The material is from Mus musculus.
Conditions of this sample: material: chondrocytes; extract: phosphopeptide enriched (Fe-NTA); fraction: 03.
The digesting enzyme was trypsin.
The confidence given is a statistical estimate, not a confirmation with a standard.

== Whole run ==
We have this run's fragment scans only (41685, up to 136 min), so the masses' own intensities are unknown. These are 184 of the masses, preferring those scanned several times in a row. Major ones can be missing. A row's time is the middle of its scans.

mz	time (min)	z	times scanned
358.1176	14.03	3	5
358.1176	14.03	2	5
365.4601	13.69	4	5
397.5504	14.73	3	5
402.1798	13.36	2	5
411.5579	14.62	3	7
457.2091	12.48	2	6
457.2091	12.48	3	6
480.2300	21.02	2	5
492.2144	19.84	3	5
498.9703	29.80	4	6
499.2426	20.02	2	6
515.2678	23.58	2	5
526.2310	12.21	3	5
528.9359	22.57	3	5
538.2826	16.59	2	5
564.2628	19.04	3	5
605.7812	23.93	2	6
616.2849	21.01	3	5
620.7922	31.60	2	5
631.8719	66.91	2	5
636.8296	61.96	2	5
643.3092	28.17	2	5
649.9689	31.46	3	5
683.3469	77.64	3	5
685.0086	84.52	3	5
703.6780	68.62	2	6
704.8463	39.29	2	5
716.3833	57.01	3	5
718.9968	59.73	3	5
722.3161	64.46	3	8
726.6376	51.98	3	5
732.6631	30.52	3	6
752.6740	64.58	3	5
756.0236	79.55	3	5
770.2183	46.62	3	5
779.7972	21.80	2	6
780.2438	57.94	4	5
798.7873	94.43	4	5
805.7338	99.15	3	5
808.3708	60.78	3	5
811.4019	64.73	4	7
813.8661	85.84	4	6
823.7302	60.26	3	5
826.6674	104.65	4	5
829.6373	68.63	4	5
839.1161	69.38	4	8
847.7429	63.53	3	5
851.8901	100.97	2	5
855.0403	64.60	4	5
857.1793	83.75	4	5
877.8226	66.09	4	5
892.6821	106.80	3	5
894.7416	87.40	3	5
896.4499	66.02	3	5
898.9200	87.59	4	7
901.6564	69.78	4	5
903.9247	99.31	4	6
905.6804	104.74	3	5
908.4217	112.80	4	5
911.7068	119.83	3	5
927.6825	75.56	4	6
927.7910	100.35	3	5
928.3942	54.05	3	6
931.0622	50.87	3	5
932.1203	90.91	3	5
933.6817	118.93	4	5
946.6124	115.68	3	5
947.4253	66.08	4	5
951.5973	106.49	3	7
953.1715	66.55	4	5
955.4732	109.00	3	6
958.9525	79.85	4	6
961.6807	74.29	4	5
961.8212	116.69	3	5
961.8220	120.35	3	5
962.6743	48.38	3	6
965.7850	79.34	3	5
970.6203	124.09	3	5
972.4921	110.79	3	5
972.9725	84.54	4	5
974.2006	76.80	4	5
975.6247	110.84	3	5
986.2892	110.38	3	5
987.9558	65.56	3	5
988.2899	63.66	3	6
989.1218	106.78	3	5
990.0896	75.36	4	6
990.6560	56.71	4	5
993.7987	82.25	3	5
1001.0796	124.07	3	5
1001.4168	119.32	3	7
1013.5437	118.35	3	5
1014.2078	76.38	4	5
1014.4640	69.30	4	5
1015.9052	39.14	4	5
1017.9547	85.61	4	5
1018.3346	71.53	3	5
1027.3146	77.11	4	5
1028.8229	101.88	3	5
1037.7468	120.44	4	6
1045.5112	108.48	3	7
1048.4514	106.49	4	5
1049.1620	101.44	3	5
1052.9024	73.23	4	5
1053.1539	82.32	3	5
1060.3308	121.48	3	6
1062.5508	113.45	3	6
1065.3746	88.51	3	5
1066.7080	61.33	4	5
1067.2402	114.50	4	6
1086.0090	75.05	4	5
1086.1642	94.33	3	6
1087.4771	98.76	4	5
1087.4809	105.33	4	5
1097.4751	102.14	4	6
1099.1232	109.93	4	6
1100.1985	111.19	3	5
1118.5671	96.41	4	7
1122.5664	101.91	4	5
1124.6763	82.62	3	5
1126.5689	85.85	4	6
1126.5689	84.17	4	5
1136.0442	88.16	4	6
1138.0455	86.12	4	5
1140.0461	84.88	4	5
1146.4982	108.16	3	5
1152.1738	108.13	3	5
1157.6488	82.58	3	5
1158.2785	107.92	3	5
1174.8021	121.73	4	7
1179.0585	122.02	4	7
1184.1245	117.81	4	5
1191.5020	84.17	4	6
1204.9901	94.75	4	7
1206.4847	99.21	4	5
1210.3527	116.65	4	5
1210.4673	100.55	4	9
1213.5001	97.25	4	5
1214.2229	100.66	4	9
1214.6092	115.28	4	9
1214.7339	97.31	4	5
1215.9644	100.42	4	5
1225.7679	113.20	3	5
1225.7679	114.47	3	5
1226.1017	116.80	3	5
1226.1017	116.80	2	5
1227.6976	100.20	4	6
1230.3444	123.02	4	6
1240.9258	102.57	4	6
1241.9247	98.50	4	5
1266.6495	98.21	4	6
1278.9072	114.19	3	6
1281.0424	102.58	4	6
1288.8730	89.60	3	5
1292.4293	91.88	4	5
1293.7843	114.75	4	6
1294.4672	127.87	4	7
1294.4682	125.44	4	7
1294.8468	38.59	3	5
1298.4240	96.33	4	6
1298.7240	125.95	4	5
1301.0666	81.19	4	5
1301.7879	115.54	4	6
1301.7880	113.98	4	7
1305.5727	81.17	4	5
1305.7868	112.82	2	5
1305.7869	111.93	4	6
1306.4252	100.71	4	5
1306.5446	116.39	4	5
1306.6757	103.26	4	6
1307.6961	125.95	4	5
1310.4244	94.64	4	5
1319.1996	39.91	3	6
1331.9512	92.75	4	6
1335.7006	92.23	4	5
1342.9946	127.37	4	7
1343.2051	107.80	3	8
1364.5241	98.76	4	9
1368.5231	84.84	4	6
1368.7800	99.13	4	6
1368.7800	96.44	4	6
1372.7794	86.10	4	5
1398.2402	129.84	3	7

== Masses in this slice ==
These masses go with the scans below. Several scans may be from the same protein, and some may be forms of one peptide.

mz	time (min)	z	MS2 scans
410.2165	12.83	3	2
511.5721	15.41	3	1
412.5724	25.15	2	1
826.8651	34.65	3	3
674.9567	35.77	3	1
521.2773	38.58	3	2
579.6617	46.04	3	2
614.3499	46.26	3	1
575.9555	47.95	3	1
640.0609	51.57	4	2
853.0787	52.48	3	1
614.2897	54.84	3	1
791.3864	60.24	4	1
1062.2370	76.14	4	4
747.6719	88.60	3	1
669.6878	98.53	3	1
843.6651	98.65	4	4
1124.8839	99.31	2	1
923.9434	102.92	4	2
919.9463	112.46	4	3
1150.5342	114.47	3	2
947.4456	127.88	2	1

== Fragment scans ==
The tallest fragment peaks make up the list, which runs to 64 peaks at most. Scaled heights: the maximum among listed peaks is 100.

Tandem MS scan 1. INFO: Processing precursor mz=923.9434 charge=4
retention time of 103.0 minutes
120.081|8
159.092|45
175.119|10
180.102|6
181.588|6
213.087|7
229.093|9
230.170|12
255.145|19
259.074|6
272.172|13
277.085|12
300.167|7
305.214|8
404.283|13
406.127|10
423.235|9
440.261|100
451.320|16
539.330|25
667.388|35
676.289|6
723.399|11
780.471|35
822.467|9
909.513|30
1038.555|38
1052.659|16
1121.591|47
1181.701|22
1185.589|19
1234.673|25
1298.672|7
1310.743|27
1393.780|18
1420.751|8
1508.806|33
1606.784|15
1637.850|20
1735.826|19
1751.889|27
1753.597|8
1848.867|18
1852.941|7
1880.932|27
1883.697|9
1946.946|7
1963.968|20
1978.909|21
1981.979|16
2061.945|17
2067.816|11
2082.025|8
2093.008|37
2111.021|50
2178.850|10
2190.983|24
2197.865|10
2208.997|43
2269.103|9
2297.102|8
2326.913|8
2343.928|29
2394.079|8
Call: (tmtpro)-VSK(tmtpro)EEET(ph)DENETEWLM(ox)EEIQVPAPR, secure, 99%
Protein: Cation-independent mannose-6-phosphate receptor (Igf2r, Q07113)
Matched peaks:
159.092 → imm(W)
175.119 → y1
255.145 → y2-NH3
259.074 → int(M(ox)E-H2O)
272.172 → y2
277.085 → int(M(ox)E)
305.214 → tag ion
404.283 → b1
406.127 → int(M(ox)EE)
423.235 → y4-NH3
440.261 → y4
539.330 → y5
667.388 → y6
780.471 → y7
909.513 → y8
1038.555 → y9
1052.659 → b4
1121.591 → y10-CH4SO
1181.701 → b5
1185.589 → y10
1234.673 → y11-CH4SO
1298.672 → y11
1310.743 → b6
1393.780 → b7-H3PO4
1420.751 → y12-CH4SO
1508.806 → b8-H3PO4
1606.784 → b8
1637.850 → b9-H3PO4
1735.826 → b9
1751.889 → b10-H3PO4
1880.932 → b11-H3PO4
1978.909 → b11
1981.979 → b12-H3PO4
2061.945 → b12-H2O
2111.021 → b13-H3PO4
2190.983 → b13-H2O
2208.997 → b13
2297.102 → b14-H3PO4

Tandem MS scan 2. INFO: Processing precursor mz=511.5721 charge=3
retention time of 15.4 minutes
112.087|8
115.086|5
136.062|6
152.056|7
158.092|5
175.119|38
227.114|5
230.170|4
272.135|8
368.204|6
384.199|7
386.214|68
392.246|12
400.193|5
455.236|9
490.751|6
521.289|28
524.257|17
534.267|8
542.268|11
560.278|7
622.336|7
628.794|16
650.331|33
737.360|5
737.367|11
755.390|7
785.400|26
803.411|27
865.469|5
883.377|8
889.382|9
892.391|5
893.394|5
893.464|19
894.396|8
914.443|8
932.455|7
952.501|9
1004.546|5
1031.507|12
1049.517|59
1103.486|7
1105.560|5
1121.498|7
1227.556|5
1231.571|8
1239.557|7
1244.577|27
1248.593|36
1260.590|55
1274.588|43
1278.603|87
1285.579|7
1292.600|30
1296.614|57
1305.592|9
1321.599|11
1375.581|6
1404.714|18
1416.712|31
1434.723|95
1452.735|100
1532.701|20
Call: (tmtpro)-SEESRSS(ph)PNR, secure, 98%
Protein: DNA replication licensing factor MCM4 (Mcm4, P49717)
Matched peaks:
112.087 → imm(R-NH3)
158.092 → y1-NH3
175.119 → y1
272.135 → y2-NH3
368.204 → y3-H2O
386.214 → y3
392.246 → b1
455.236 → y4-H3PO4
490.751 → b6++
521.289 → b2
542.268 → y5-H3PO4
622.336 → a3
650.331 → b3
737.360 → b4
785.400 → y7-H3PO4
865.469 → a5
883.377 → y7
893.464 → b5
914.443 → y8-H3PO4
1049.517 → b7-H3PO4
1532.701 → precursor

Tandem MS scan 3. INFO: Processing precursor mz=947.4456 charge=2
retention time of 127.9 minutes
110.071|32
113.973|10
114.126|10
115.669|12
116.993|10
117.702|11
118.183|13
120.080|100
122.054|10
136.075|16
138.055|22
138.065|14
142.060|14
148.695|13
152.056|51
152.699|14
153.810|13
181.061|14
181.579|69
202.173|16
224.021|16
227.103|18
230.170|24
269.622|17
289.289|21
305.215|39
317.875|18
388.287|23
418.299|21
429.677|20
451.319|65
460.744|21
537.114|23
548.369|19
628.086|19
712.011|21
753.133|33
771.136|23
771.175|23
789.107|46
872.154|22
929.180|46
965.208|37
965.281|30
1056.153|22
Call: no confident match

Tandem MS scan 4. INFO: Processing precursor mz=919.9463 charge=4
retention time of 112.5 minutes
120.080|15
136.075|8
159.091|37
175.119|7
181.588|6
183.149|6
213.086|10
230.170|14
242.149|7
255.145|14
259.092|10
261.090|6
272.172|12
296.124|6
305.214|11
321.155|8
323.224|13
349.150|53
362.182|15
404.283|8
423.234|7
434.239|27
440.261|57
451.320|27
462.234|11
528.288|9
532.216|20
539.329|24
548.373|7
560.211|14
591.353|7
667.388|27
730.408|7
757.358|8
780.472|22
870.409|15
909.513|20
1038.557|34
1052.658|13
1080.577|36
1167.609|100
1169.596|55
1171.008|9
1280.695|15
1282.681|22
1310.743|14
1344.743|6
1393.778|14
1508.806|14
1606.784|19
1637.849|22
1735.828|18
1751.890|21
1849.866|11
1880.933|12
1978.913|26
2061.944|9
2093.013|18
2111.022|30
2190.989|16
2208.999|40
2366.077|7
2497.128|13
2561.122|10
Against scan 1, this peptide measures about 15.99 Da lighter. Shared peaks include scan 1's y1, y2, y4, y5, y6, y7, y8 and y9. Moved by the same mass: that scan's y10 to 1169.596, y11 to 1282.681.
Call: (tmtpro)-VSK(tmtpro)EEET(ph)DENETEWLMEEIQVPAPR, secure, 99%
Protein: Cation-independent mannose-6-phosphate receptor (Igf2r, Q07113)
Matched peaks:
159.091 → imm(W)
175.119 → y1
242.149 → int(IQ)
255.145 → y2-NH3
259.092 → int(EE)
261.090 → int(ME)
272.172 → y2
305.214 → tag ion
404.283 → b1
423.234 → y4-NH3
440.261 → y4
539.329 → y5
591.353 → b5++
667.388 → y6
780.472 → y7
909.513 → y8
1038.557 → y9
1052.658 → b4
1169.596 → y10
1282.681 → y11
1310.743 → b6
1393.778 → b7-H3PO4
1508.806 → b8-H3PO4
1606.784 → b8
1637.849 → b9-H3PO4
1735.828 → b9
1751.890 → b10-H3PO4
1849.866 → b10
1880.933 → b11-H3PO4
1978.913 → b11
2061.944 → b12-H2O
2111.022 → b13-H3PO4
2190.989 → b13-H2O
2208.999 → b13

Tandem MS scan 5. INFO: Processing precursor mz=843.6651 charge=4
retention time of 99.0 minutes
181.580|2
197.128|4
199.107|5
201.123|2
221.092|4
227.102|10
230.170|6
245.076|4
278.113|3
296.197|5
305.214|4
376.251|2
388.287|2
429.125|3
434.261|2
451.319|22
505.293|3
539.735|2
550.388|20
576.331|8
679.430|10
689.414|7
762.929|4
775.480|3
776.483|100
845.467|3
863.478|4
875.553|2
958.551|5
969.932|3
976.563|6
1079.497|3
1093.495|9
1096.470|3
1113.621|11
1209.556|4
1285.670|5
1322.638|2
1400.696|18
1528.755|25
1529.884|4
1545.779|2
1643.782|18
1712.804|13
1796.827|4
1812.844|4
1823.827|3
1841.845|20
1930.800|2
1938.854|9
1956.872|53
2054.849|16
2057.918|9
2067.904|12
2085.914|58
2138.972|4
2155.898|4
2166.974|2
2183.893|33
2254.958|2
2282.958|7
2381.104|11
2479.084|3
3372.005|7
Call: (tmtpro)-AEALSSLHGDDQDS(ph)EDEVLTVPEVK(tmtpro), secure, 99%
Protein: Cation-independent mannose-6-phosphate receptor (Igf2r, Q07113)
Matched peaks:
197.128 → int(VP)
199.107 → int(PE-CO)
201.123 → int(LS)
227.102 → int(PE)
245.076 → int(ED)
305.214 → tag ion
376.251 → b1
451.319 → y1
505.293 → b2
550.388 → y2
576.331 → b3
679.430 → y3
689.414 → b4
776.483 → y4
845.467 → b6-H2O
863.478 → b6
875.553 → y5
958.551 → b7-H2O
976.563 → b7
1113.621 → b8
1285.670 → b10
1400.696 → b11
1528.755 → b12
1643.782 → b13
1712.804 → b14-H3PO4
1841.845 → b15-H3PO4
1956.872 → b16-H3PO4
2054.849 → b16
2085.914 → b17-H3PO4
2155.898 → a17
2183.893 → b17
2254.958 → a18
2282.958 → b18
2479.084 → b20-H2O

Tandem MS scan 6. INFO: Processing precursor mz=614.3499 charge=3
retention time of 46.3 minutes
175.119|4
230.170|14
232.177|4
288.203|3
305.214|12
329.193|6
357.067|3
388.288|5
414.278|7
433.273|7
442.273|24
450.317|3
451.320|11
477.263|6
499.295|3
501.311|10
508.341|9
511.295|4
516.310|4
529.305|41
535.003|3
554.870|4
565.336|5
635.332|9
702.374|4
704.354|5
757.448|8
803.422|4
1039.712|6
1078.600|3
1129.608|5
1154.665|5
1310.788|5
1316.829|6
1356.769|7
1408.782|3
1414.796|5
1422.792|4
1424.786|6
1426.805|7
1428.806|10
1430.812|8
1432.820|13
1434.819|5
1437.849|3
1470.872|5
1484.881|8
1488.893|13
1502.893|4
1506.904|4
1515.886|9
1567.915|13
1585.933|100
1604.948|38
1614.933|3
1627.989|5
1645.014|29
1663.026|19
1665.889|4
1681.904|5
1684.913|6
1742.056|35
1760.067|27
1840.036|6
Call: (tmtpro)-QSDS(ph)VK(tmtpro)GK(tmtpro), probable, 90%
Protein: Small EDRK-rich factor 2 (Serf2, P84102)
Matched peaks:
305.214 → tag ion
433.273 → b1
451.320 → y1
508.341 → y2
554.870 → y5-H3PO4++
635.332 → b3
704.354 → b4-H3PO4
803.422 → b5-H3PO4
1039.712 → y4
1310.788 → y7-H3PO4
1408.782 → y7

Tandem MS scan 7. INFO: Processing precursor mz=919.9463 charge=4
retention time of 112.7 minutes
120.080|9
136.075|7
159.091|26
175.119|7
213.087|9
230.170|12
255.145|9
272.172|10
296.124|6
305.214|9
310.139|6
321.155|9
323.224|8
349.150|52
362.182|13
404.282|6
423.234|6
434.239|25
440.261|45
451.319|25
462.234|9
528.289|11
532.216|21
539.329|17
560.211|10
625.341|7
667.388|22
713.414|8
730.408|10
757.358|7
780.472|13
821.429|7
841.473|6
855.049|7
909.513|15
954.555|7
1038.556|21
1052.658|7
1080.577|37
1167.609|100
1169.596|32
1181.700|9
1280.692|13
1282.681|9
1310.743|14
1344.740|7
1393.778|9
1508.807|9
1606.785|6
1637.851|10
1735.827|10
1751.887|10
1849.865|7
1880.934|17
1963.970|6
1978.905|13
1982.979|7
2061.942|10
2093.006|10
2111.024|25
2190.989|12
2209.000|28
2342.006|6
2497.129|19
The same precursor as scan 4 and at about the same time. Shared peaks include scan 4's y4, y5, y6, y7, y8, y9, y10 and y11.
Call: (tmtpro)-VSK(tmtpro)EEET(ph)DENETEWLMEEIQVPAPR, secure, 99%
Protein: Cation-independent mannose-6-phosphate receptor (Igf2r, Q07113)
Matched peaks:
159.091 → imm(W)
175.119 → y1
255.145 → y2-NH3
272.172 → y2
305.214 → tag ion
404.282 → b1
423.234 → y4-NH3
440.261 → y4
539.329 → y5
667.388 → y6
780.472 → y7
909.513 → y8
1038.556 → y9
1052.658 → b4
1169.596 → y10
1181.700 → b5
1282.681 → y11
1310.743 → b6
1393.778 → b7-H3PO4
1508.807 → b8-H3PO4
1606.785 → b8
1637.851 → b9-H3PO4
1735.827 → b9
1751.887 → b10-H3PO4
1849.865 → b10
1880.934 → b11-H3PO4
1978.905 → b11
2061.942 → b12-H2O
2111.024 → b13-H3PO4
2190.989 → b13-H2O
2209.000 → b13

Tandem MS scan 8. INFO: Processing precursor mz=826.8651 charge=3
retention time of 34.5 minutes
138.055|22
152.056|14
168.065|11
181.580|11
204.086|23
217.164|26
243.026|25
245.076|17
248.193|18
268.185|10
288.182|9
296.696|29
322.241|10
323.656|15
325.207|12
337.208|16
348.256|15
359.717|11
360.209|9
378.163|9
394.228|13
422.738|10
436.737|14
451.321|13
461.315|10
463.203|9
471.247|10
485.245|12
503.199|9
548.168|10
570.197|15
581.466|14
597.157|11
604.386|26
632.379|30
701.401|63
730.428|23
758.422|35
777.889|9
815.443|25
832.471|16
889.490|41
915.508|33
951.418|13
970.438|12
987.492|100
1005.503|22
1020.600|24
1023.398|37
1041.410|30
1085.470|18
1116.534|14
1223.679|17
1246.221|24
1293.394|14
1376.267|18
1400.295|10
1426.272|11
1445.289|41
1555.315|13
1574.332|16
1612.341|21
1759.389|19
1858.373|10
Call: no reliable match

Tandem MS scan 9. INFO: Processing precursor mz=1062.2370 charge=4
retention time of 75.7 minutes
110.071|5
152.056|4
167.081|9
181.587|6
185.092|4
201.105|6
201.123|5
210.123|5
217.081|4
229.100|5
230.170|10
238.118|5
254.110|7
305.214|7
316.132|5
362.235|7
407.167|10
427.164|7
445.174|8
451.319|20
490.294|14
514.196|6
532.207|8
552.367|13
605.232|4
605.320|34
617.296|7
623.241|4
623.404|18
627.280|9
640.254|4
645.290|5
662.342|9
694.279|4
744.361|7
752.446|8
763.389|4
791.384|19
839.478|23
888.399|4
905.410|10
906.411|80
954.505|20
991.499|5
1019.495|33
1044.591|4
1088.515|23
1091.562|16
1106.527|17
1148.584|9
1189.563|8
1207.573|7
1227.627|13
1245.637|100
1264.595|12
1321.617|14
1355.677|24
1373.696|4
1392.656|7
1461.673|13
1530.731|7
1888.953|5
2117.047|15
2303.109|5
Call: (tmtpro)-GQN(deam)GEDLS(ph)TGGASPSAEGEPMSESLVQPGHDSEATK(tmtpro), probable, 90%
Protein: Protein HEXIM1 (Hexim1, Q8R409)
Matched peaks:
110.071 → imm(H)
167.081 → int(SP-H2O)
185.092 → int(SP)
201.105 → int(PM-CO)
201.123 → int(SL)
217.081 → int(SE)
229.100 → int(PM)
305.214 → tag ion
316.132 → int(PMS)
362.235 → b1
407.167 → int(PGHD)
445.174 → int(EPMS)
451.319 → y1
490.294 → b2
532.207 → int(PMSES)
552.367 → y2
605.320 → b3
623.241 → int(PGHDSE)
623.404 → y3
645.290 → int(PMSESL)
662.342 → b4
752.446 → y4
763.389 → a5
791.384 → b5
839.478 → y5
888.399 → b6-H2O
906.411 → b6
954.505 → y6
991.499 → a7
1019.495 → b7
1088.515 → b8-H3PO4
1091.562 → y7
1148.584 → y8
1189.563 → b9-H3PO4
1207.573 → y20-H2O++
1227.627 → y9-H2O
1245.637 → y9
1355.677 → y10-H2O
1373.696 → y10
1461.673 → b13-H3PO4
1530.731 → y28++
1888.953 → y15
2117.047 → y17
2303.109 → y19

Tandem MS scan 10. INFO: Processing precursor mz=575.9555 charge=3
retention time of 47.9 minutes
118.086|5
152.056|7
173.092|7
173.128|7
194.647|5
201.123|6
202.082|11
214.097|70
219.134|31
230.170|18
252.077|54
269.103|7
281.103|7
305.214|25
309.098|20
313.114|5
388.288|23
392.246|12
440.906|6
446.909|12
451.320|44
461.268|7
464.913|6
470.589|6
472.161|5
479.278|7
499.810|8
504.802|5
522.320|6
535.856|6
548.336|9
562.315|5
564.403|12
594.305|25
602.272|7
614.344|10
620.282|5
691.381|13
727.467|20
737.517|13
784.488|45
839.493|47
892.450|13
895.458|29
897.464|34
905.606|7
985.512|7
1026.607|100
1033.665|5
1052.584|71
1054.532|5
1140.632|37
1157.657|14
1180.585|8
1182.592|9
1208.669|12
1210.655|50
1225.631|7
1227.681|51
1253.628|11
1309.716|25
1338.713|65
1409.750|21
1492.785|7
Call: (tmtpro)-SSDK(tmtpro)DS(ph)QATV, probable, 85%; (tmtpro)-SS(ph)DK(tmtpro)DSQATV, outside chance, 10%
Protein: Solute carrier family 23 member 2 (Slc23a2, Q9EPR4)
Matched peaks (first sequence):
118.086 → y1
201.123 → y2-H2O
219.134 → y2
305.214 → tag ion
392.246 → b1
461.268 → b2-H2O
479.278 → b2
504.802 → b4-H2O++
562.315 → b5-H2O++
594.305 → b3
602.272 → y6-H3PO4
1026.607 → b4
1210.655 → b6-H3PO4
1338.713 → b7-H3PO4
1409.750 → b8-H3PO4

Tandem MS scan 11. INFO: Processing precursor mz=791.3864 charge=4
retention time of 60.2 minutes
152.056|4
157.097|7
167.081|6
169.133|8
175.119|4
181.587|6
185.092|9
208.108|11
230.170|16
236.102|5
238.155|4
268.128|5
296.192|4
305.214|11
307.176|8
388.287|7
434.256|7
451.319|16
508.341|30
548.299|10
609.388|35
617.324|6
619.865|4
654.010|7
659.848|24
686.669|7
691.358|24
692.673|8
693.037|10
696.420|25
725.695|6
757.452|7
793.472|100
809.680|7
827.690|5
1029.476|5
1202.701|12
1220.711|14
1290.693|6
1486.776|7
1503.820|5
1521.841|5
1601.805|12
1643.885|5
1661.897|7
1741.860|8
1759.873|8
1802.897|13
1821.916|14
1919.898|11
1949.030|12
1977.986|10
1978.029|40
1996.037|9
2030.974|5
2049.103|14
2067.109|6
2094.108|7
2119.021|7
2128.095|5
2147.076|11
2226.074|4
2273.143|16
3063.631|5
Call: (tmtpro)-ESTS(ph)PK(tmtpro)PADSAC(cam)SS(ph)PVPSTGK(tmtpro), uncertain, 45%; (tmtpro)-ES(ph)TSPK(tmtpro)PADSAC(cam)SS(ph)PVPSTGK(tmtpro), outside chance, 20%; (tmtpro)-EST(ph)SPK(tmtpro)PADSAC(cam)SS(ph)PVPSTGK(tmtpro), outside chance, 10%; (tmtpro)-ESTS(ph)PK(tmtpro)PADSAC(cam)S(ph)SPVPSTGK(tmtpro), outside chance, 10%
Protein: Sentrin-specific protease 6 (Senp6, Q6P7W0)
Matched peaks (first sequence):
157.097 → int(PS-CO)
167.081 → int(PS-H2O)
185.092 → int(PS)
296.192 → y3-H2O++
305.214 → tag ion
434.256 → b1
451.319 → y1
508.341 → y2
609.388 → y3
659.848 → b6++
691.358 → b4-H3PO4
696.420 → y4
793.472 → y5
1220.711 → b6-H3PO4
1486.776 → b8
1503.820 → b9-H3PO4
1601.805 → b9
1661.897 → b11-H3PO4
1741.860 → b11-H2O
1759.873 → b11
1821.916 → b12-H3PO4
1919.898 → b12

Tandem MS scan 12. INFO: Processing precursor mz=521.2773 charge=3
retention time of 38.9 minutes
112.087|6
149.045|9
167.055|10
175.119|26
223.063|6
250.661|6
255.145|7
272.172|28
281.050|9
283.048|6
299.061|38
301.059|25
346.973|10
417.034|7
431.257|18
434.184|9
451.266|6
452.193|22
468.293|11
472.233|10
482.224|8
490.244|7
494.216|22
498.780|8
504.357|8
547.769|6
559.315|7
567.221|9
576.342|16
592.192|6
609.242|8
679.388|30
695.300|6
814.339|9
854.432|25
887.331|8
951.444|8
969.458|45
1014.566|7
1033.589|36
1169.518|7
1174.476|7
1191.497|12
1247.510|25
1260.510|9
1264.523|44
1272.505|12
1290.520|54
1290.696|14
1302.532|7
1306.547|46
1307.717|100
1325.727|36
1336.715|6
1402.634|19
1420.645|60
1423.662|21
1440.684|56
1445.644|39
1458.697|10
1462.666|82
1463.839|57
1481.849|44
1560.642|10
Call: (tmtpro)-GS(ph)PTRPNPPVR, favoured, 70%; (tmtpro)-GS(ph)PTRPNPVPR, outside chance, 15%
Protein: Dihydropyrimidinase-like 3 (Dpysl3, E9PWE8), if the peptide is right
Matched peaks (first sequence):
112.087 → imm(R-NH3)
175.119 → y1
431.257 → b2-H3PO4
451.266 → y4-NH3
468.293 → y4
498.780 → b7-H3PO4++
547.769 → b7++
679.388 → y6
1033.589 → y9

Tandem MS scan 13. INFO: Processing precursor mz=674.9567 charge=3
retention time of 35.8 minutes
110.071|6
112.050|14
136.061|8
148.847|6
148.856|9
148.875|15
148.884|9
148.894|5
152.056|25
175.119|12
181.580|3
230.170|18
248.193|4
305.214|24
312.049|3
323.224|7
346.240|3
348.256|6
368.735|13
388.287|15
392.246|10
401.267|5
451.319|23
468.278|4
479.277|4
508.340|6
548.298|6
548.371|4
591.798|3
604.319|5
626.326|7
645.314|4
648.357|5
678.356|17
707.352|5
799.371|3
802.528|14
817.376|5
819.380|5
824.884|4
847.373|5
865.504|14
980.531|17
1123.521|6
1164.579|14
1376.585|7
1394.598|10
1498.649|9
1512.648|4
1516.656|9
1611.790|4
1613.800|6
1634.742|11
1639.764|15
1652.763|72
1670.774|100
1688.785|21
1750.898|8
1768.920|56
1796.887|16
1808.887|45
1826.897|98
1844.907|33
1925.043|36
Call: (tmtpro)-SSS(ph)DS(ph)DDEERK(tmtpro), probable, 85%; (tmtpro)-SS(ph)SDS(ph)DDEERK(tmtpro), outside chance, 5%
Protein: Pre-mRNA-splicing factor SLU7 (Slu7, Q8BHJ9)
Matched peaks (first sequence):
305.214 → tag ion
368.735 → y3++
392.246 → b1
451.319 → y1
479.277 → b2
548.298 → b3-H3PO4
865.504 → y4
980.531 → y5
1164.579 → y7-H3PO4

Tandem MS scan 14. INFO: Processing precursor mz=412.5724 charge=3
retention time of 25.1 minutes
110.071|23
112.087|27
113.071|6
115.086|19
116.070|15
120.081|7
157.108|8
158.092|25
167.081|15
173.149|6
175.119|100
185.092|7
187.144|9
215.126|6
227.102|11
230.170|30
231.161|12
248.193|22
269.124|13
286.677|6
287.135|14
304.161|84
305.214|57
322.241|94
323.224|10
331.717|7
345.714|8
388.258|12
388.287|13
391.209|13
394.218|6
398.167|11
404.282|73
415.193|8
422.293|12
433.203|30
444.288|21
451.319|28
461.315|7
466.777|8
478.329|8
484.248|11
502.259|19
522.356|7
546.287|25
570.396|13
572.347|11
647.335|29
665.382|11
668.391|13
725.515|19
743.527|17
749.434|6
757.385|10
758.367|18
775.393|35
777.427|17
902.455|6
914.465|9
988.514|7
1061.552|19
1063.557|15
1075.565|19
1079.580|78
Call: (tmtpro)-RQTIEER, secure, 99%
Protein: Eukaryotic translation initiation factor 3 subunit A (Eif3a, P23116)
Matched peaks:
112.087 → imm(R-NH3)
157.108 → y1-H2O
158.092 → y1-NH3
175.119 → y1
231.161 → b1++
286.677 → b2-NH3++
287.135 → y2-NH3
304.161 → y2
305.214 → tag ion
345.714 → b3++
415.193 → y3-H2O
433.203 → y3
461.315 → b1
466.777 → b5++
546.287 → y4
572.347 → b2-NH3
647.335 → y5
757.385 → y6-H2O
758.367 → y6-NH3
775.393 → y6

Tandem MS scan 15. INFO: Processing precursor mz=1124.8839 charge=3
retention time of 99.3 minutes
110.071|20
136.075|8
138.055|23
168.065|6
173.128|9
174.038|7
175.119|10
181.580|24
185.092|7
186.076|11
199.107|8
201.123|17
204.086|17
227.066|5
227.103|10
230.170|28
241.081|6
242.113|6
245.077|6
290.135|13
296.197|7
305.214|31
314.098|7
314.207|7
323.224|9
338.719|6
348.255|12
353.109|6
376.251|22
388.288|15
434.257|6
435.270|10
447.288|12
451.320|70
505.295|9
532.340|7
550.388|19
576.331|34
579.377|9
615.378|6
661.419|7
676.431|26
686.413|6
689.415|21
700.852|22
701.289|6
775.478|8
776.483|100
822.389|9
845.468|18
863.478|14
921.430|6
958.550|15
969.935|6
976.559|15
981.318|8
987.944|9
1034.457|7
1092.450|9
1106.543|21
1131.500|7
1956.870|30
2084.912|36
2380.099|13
Call: (tmtpro)-AEALSSLHGDDQDS(ph)EDEVLTVPEVK(tmtpro) with an M+1 precursor, probable, 85%; (tmtpro)-AEALSSLHGDDQDSEDEVLT(ph)VPEVK(tmtpro) with an M+1 precursor, outside chance, 15%
Protein: Cation-independent mannose-6-phosphate receptor (Igf2r, Q07113)
Matched peaks (first sequence):
110.071 → imm(H)
173.128 → int(LS-CO)
199.107 → int(PE-CO)
201.123 → int(LS)
227.066 → int(ED-H2O)
227.103 → int(PE)
245.077 → int(ED)
296.197 → int(VLT-H2O)
305.214 → tag ion
314.207 → int(VLT)
348.255 → a1
376.251 → b1
451.320 → y1
505.295 → b2
550.388 → y2
576.331 → b3
661.419 → y3-H2O
689.415 → b4
700.852 → b11++
776.483 → y4
822.389 → b13++
845.468 → b6-H2O
863.478 → b6
921.430 → b15-H3PO4++
958.550 → b7-H2O
976.559 → b7
1092.450 → b17++
1956.870 → b16-H3PO4

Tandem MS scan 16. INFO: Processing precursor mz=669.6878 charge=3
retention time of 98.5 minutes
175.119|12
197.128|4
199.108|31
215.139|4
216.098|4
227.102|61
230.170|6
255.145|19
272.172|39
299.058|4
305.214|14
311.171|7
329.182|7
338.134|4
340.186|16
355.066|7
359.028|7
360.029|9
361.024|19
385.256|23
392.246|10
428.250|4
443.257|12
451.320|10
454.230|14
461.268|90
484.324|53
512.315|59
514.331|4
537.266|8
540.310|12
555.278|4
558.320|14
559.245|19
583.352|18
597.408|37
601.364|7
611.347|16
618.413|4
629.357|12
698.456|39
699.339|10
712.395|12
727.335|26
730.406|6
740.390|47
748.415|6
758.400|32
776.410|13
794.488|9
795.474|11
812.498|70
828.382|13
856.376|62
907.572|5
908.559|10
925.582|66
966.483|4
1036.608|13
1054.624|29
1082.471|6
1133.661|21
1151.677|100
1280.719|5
Call: (tmtpro)-SS(ph)PAEPELNTIVIPR, secure, 98%
Protein: Sentrin-specific protease 6 (Senp6, Q6P7W0)
Matched peaks:
175.119 → y1
197.128 → int(TI-H2O)
199.108 → int(EP-CO)
215.139 → int(TI)
216.098 → int(NT)
227.102 → int(EP)
255.145 → y2-NH3
272.172 → y2
305.214 → tag ion
311.171 → int(LNT-H2O)
329.182 → int(LNT)
340.186 → int(PEL)
385.256 → y3
392.246 → b1
428.250 → int(NTIV)
454.230 → int(PELN)
461.268 → b2-H3PO4
484.324 → y4
555.278 → int(PELNT)
558.320 → b3-H3PO4
559.245 → b2
597.408 → y5
629.357 → b4-H3PO4
698.456 → y6
699.339 → a4
727.335 → b4
758.400 → b5-H3PO4
794.488 → y7-H2O
795.474 → y7-NH3
812.498 → y7
828.382 → a5
856.376 → b5
907.572 → y8-H2O
908.559 → y8-NH3
925.582 → y8
1036.608 → y9-H2O
1054.624 → y9
1082.471 → b7
1133.661 → y10-H2O
1151.677 → y10
1280.719 → y11

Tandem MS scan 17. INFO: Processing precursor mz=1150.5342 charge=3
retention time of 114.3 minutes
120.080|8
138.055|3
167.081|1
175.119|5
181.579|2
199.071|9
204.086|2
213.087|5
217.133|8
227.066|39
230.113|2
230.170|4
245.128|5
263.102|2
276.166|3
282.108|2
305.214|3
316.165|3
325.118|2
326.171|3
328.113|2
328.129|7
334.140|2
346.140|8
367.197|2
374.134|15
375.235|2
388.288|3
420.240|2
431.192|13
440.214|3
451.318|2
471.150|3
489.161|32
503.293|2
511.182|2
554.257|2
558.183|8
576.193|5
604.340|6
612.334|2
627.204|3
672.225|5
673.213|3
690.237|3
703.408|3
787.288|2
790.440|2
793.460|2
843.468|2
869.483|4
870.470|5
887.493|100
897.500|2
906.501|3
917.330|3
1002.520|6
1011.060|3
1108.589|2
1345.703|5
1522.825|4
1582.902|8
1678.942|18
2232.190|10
Call: (ac)-S(ph)DFDSNPFADPDLNNPFK(tmtpro)DPSVTQVTR, secure, 99%
Protein: Secretory carrier-associated membrane protein 1 (Scamp1, Q8K021)
Matched peaks:
120.080 → imm(F)
175.119 → y1
213.087 → int(DP)
217.133 → int(PF-CO)
227.066 → b2-H3PO4
230.113 → int(TQ)
245.128 → int(PF)
263.102 → int(DF)
276.166 → y2
305.214 → tag ion
316.165 → int(PFA)
326.171 → int(PDL)
328.113 → int(DPD)
334.140 → int(FAD)
374.134 → b3-H3PO4
375.235 → y3
431.192 → int(PFAD)
440.214 → int(PDLN)
489.161 → b4-H3PO4
503.293 → y4
554.257 → int(PDLNN)
576.193 → b5-H3PO4
604.340 → y5
612.334 → int(PSVTQV)
690.237 → b6-H3PO4
703.408 → y6
787.288 → b7-H3PO4
790.440 → y7
869.483 → y8-H2O
870.470 → y8-NH3
887.493 → y8
1002.520 → y9
1678.942 → y12
2232.190 → y17

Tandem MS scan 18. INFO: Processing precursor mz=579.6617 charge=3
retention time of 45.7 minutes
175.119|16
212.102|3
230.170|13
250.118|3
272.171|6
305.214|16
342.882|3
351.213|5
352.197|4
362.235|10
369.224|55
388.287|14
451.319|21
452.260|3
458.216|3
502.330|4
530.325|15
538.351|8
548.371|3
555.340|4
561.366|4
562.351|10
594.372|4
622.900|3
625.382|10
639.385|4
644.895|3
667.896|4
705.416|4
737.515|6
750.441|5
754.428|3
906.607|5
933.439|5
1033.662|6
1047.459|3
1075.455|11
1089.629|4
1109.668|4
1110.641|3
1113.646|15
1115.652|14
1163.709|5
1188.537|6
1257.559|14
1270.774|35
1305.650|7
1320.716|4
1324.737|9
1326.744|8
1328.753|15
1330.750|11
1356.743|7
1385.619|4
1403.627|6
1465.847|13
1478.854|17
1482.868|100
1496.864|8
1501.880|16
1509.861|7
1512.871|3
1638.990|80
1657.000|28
Call: (tmtpro)-GPAPQK(tmtpro)T(ph)PPR, secure, 99%
Protein: Protein transport protein Sec24A (Sec24a, Q3U2P1)
Matched peaks:
175.119 → y1
272.171 → y2
305.214 → tag ion
351.213 → y3-H2O
352.197 → y3-NH3
362.235 → b1
369.224 → y3
452.260 → y4-H3PO4
502.330 → a3
530.325 → b3
555.340 → y7-H3PO4++
594.372 → b6++
639.385 → y9-H3PO4++
1109.668 → y7-H3PO4
1270.774 → b7-H3PO4

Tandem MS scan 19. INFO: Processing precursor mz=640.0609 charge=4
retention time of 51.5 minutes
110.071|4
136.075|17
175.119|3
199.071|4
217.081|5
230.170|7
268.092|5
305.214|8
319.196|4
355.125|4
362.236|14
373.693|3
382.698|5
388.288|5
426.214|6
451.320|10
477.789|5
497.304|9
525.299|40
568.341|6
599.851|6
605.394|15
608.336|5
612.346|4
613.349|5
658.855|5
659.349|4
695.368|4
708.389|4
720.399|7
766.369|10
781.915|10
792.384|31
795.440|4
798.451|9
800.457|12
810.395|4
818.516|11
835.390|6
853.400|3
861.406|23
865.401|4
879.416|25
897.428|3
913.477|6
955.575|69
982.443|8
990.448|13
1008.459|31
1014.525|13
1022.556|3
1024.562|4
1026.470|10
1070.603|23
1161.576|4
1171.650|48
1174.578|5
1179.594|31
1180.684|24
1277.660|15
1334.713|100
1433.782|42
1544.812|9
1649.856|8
Call: (tmtpro)-GYT(ph)SDSEVYTDHGRPGK(tmtpro), uncertain, 45%; (tmtpro)-GYTS(ph)DSEVYTDHGRPGK(tmtpro), uncertain, 40%; (tmtpro)-GYTSDS(ph)EVYTDHGRPGK(tmtpro), outside chance, 10%
Protein: Golgi-specific brefeldin A-resistance guanine nucleotide exchange factor 1 (Gbf1, Q6DFZ1)
Matched peaks (first sequence):
110.071 → imm(H)
136.075 → imm(Y)
199.071 → int(SE-H2O)
217.081 → int(SE)
305.214 → tag ion
319.196 → y6+++
362.236 → b1
451.320 → y1
497.304 → a2
525.299 → b2
605.394 → y3
608.336 → b3-H3PO4
658.855 → y9-H2O++
659.349 → y9-NH3++
695.368 → b4-H3PO4
708.389 → y10-H2O++
781.915 → y11++
810.395 → b5-H3PO4
818.516 → y5
897.428 → b6-H3PO4
955.575 → y6
1008.459 → y15-NH3++
1026.470 → b7-H3PO4
1070.603 → y7
1171.650 → y8
1334.713 → y9
1433.782 → y10
1544.812 → y11-H2O
1649.856 → y12

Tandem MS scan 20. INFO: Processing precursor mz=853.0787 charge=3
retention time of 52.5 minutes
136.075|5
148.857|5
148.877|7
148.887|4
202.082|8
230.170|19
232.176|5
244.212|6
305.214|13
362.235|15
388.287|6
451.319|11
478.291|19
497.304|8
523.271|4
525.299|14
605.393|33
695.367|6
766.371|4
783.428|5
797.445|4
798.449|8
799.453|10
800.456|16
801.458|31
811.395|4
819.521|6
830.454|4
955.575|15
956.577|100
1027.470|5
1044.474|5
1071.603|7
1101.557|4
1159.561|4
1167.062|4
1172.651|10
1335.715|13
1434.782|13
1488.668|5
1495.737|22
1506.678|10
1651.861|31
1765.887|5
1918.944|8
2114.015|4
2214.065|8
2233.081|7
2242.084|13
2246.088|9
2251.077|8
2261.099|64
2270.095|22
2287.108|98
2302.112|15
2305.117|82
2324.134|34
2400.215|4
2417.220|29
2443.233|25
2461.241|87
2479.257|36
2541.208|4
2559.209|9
Call: (tmtpro)-GYTSDSEVY(ph)TDHGRPGK(tmtpro), favoured, 65%; (tmtpro)-GYTSDSEVYT(ph)DHGRPGK(tmtpro), outside chance, 10%; (tmtpro)-GYTS(ph)DSEVYTDHGRPGK(tmtpro), outside chance, 5%; another sequence or form, outside chance, 20%
Protein: Golgi-specific brefeldin A-resistance guanine nucleotide exchange factor 1 (Gbf1, Q6DFZ1)
Matched peaks (first sequence):
136.075 → imm(Y)
305.214 → tag ion
362.235 → b1
451.319 → y1
478.291 → y6++
497.304 → a2
525.299 → b2
605.393 → y3
695.367 → b4-H2O
955.575 → y6
1044.474 → b7
1495.737 → y10-H2O

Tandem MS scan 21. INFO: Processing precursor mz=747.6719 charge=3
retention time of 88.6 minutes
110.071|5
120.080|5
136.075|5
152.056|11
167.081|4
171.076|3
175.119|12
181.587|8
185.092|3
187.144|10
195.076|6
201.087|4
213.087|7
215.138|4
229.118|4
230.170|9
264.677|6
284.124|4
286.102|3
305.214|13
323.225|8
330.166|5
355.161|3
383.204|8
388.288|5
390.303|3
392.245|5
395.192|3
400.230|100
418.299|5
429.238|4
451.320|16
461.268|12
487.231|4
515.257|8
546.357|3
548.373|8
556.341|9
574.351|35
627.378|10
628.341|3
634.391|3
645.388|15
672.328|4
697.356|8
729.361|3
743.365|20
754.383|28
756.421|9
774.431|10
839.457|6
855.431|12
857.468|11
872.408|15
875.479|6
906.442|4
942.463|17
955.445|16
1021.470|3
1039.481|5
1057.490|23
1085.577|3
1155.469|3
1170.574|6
Call: (tmtpro)-SS(ph)LAETLDSTGS(ph)LDPQR, probable, 95%
Protein: Solute carrier family 23 member 2 (Slc23a2, Q9EPR4)
Matched peaks:
175.119 → y1
185.092 → int(DP-CO)
187.144 → int(TL-CO)
201.087 → int(AE)
213.087 → int(DP)
215.138 → int(TL)
229.118 → int(LD)
305.214 → tag ion
330.166 → int(TLD)
383.204 → y3-NH3
392.245 → b1
400.230 → y3
461.268 → b2-H3PO4
515.257 → y4
574.351 → b3-H3PO4
628.341 → y5
645.388 → b4-H3PO4
672.328 → b3
697.356 → y6-H3PO4
743.365 → b4
754.383 → y7-H3PO4
774.431 → b5-H3PO4
855.431 → y8-H3PO4
872.408 → b5
875.479 → b6-H3PO4
942.463 → y9-H3PO4
955.445 → b6-H2O
1057.490 → y10-H3PO4
1155.469 → y10
1170.574 → y11-H3PO4

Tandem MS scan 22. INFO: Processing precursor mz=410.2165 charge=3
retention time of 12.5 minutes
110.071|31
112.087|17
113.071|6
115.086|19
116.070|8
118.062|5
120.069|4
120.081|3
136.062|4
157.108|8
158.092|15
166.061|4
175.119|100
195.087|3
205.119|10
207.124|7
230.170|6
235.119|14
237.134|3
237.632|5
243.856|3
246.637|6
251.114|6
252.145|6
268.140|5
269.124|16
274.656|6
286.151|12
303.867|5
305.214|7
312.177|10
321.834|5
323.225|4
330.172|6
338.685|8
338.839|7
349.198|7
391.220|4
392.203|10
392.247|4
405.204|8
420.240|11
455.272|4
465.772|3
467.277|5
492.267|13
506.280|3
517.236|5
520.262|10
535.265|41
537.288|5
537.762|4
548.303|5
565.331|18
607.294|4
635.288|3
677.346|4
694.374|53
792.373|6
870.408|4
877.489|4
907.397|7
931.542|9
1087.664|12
Call: (tmtpro)-DDERPHR, secure, 99%
Protein: Eukaryotic translation initiation factor 3 subunit A (Eif3a, P23116)
Matched peaks:
110.071 → imm(H)
112.087 → imm(R-NH3)
157.108 → y1-H2O
158.092 → y1-NH3
175.119 → y1
205.119 → y3++
207.124 → int(PH-CO)
235.119 → int(PH)
268.140 → int(ER-H2O)
274.656 → y4-NH3++
286.151 → int(ER)
305.214 → tag ion
312.177 → y2
338.685 → y5-H2O++
391.220 → y3-H2O
392.203 → y3-NH3
392.247 → a1
405.204 → y6++
420.240 → b1
520.262 → int(ERPH)
535.265 → b2
548.303 → y4-NH3
565.331 → y4
677.346 → y5-NH3
694.374 → y5
792.373 → y6-NH3

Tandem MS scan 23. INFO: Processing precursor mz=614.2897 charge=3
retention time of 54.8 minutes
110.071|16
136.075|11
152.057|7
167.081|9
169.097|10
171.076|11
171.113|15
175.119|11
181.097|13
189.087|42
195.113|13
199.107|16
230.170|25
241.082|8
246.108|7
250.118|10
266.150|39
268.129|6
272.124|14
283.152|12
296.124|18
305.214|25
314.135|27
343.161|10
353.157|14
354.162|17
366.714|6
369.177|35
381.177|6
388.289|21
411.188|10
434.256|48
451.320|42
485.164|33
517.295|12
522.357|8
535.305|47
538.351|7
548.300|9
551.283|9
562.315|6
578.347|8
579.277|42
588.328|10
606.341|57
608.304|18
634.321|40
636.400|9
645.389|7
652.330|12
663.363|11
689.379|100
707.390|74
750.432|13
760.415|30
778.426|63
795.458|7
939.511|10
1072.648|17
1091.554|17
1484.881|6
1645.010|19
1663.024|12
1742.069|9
Call: (tmtpro)-ETATAPTDPPAPTST(ph), uncertain, 60%; (tmtpro)-ETATAPTDPPAPTS(ph)T, outside chance, 30%; (tmtpro)-ETATAPTDPPAPT(ph)ST, outside chance, 5%
Protein: ATP-dependent Clp protease proteolytic subunit, mitochondrial (Clpp, O88696)
Matched peaks (first sequence):
169.097 → int(AP)
171.113 → int(PT-CO)
181.097 → int(PT-H2O)
189.087 → y2-H3PO4
195.113 → int(PP)
199.107 → int(PT)
266.150 → int(PPA)
296.124 → int(PTD-H2O)
305.214 → tag ion
314.135 → int(PTD)
381.177 → int(DPPA)
411.188 → int(PTDP)
434.256 → b1
485.164 → y4
517.295 → b2-H2O
535.305 → b2
551.283 → int(PPAPTS)
578.347 → a3
579.277 → int(PTDPPA)
588.328 → b3-H2O
606.341 → b3
652.330 → y7-H3PO4
689.379 → b4-H2O
707.390 → b4
750.432 → a5
760.415 → b5-H2O
778.426 → b5
1091.554 → b8

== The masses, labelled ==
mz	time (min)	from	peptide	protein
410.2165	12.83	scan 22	(tmtpro)-DDERPHR	Eif3a
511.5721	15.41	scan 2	(tmtpro)-SEESRSS(ph)PNR	Mcm4
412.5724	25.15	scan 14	(tmtpro)-RQTIEER	Eif3a
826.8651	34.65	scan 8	unknown	-
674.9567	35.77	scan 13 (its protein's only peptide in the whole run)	(tmtpro)-SSS(ph)DS(ph)DDEERK(tmtpro) (site uncertain)	Slu7 (rests on one peptide)
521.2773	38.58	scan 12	(tmtpro)-GS(ph)PTRPNPPVR (uncertain)	Dpysl3, if the peptide is right
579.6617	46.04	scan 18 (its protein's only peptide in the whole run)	(tmtpro)-GPAPQK(tmtpro)T(ph)PPR	Sec24a (rests on one peptide)
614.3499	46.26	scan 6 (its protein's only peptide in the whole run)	(tmtpro)-QSDS(ph)VK(tmtpro)GK(tmtpro)	Serf2 (rests on one peptide)
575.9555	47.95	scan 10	(tmtpro)-SSDK(tmtpro)DS(ph)QATV (site uncertain)	Slc23a2
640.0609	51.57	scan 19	(tmtpro)-GYT(ph)SDSEVYTDHGRPGK(tmtpro) (site uncertain)	Gbf1
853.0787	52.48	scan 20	(tmtpro)-GYTSDSEVY(ph)TDHGRPGK(tmtpro) (site uncertain)	Gbf1
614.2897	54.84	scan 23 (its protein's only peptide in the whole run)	(tmtpro)-ETATAPTDPPAPTST(ph) (site uncertain)	Clpp (rests on one peptide)
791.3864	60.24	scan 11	(tmtpro)-ESTS(ph)PK(tmtpro)PADSAC(cam)SS(ph)PVPSTGK(tmtpro) (site uncertain)	Senp6
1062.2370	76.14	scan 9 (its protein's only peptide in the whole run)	(tmtpro)-GQN(deam)GEDLS(ph)TGGASPSAEGEPMSESLVQPGHDSEATK(tmtpro)	Hexim1 (rests on one peptide)
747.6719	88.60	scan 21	(tmtpro)-SS(ph)LAETLDSTGS(ph)LDPQR	Slc23a2
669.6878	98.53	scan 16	(tmtpro)-SS(ph)PAEPELNTIVIPR	Senp6
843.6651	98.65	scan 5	(tmtpro)-AEALSSLHGDDQDS(ph)EDEVLTVPEVK(tmtpro)	Igf2r
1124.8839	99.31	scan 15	(tmtpro)-AEALSSLHGDDQDS(ph)EDEVLTVPEVK(tmtpro) with an M+1 precursor (site uncertain)	Igf2r
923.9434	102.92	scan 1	(tmtpro)-VSK(tmtpro)EEET(ph)DENETEWLM(ox)EEIQVPAPR	Igf2r
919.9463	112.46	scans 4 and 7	(tmtpro)-VSK(tmtpro)EEET(ph)DENETEWLMEEIQVPAPR	Igf2r
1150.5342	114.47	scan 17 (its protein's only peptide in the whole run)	(ac)-S(ph)DFDSNPFADPDLNNPFK(tmtpro)DPSVTQVTR	Scamp1 (rests on one peptide)
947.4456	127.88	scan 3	unknown	-

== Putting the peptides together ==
- Scans 1, 4, 5, 7 and 15: 2 peptides of Cation-independent mannose-6-phosphate receptor (Igf2r, Q07113). These scans cover residues 2346-2370 and 2388-2412 of its 2483 residues.
- Scans 10 and 21: 2 peptides of Solute carrier family 23 member 2 (Slc23a2, Q9EPR4). These scans cover residues 70-86 and 639-648 of its 648 residues.
- Scans 11 and 16: 2 peptides of Sentrin-specific protease 6 (Senp6, Q6P7W0). These scans cover residues 370-390 and 408-422 of its 1132 residues.
- Scans 14 and 22: 2 peptides of Eukaryotic translation initiation factor 3 subunit A (Eif3a, P23116). These scans cover residues 572-578 and 924-930 of its 1344 residues.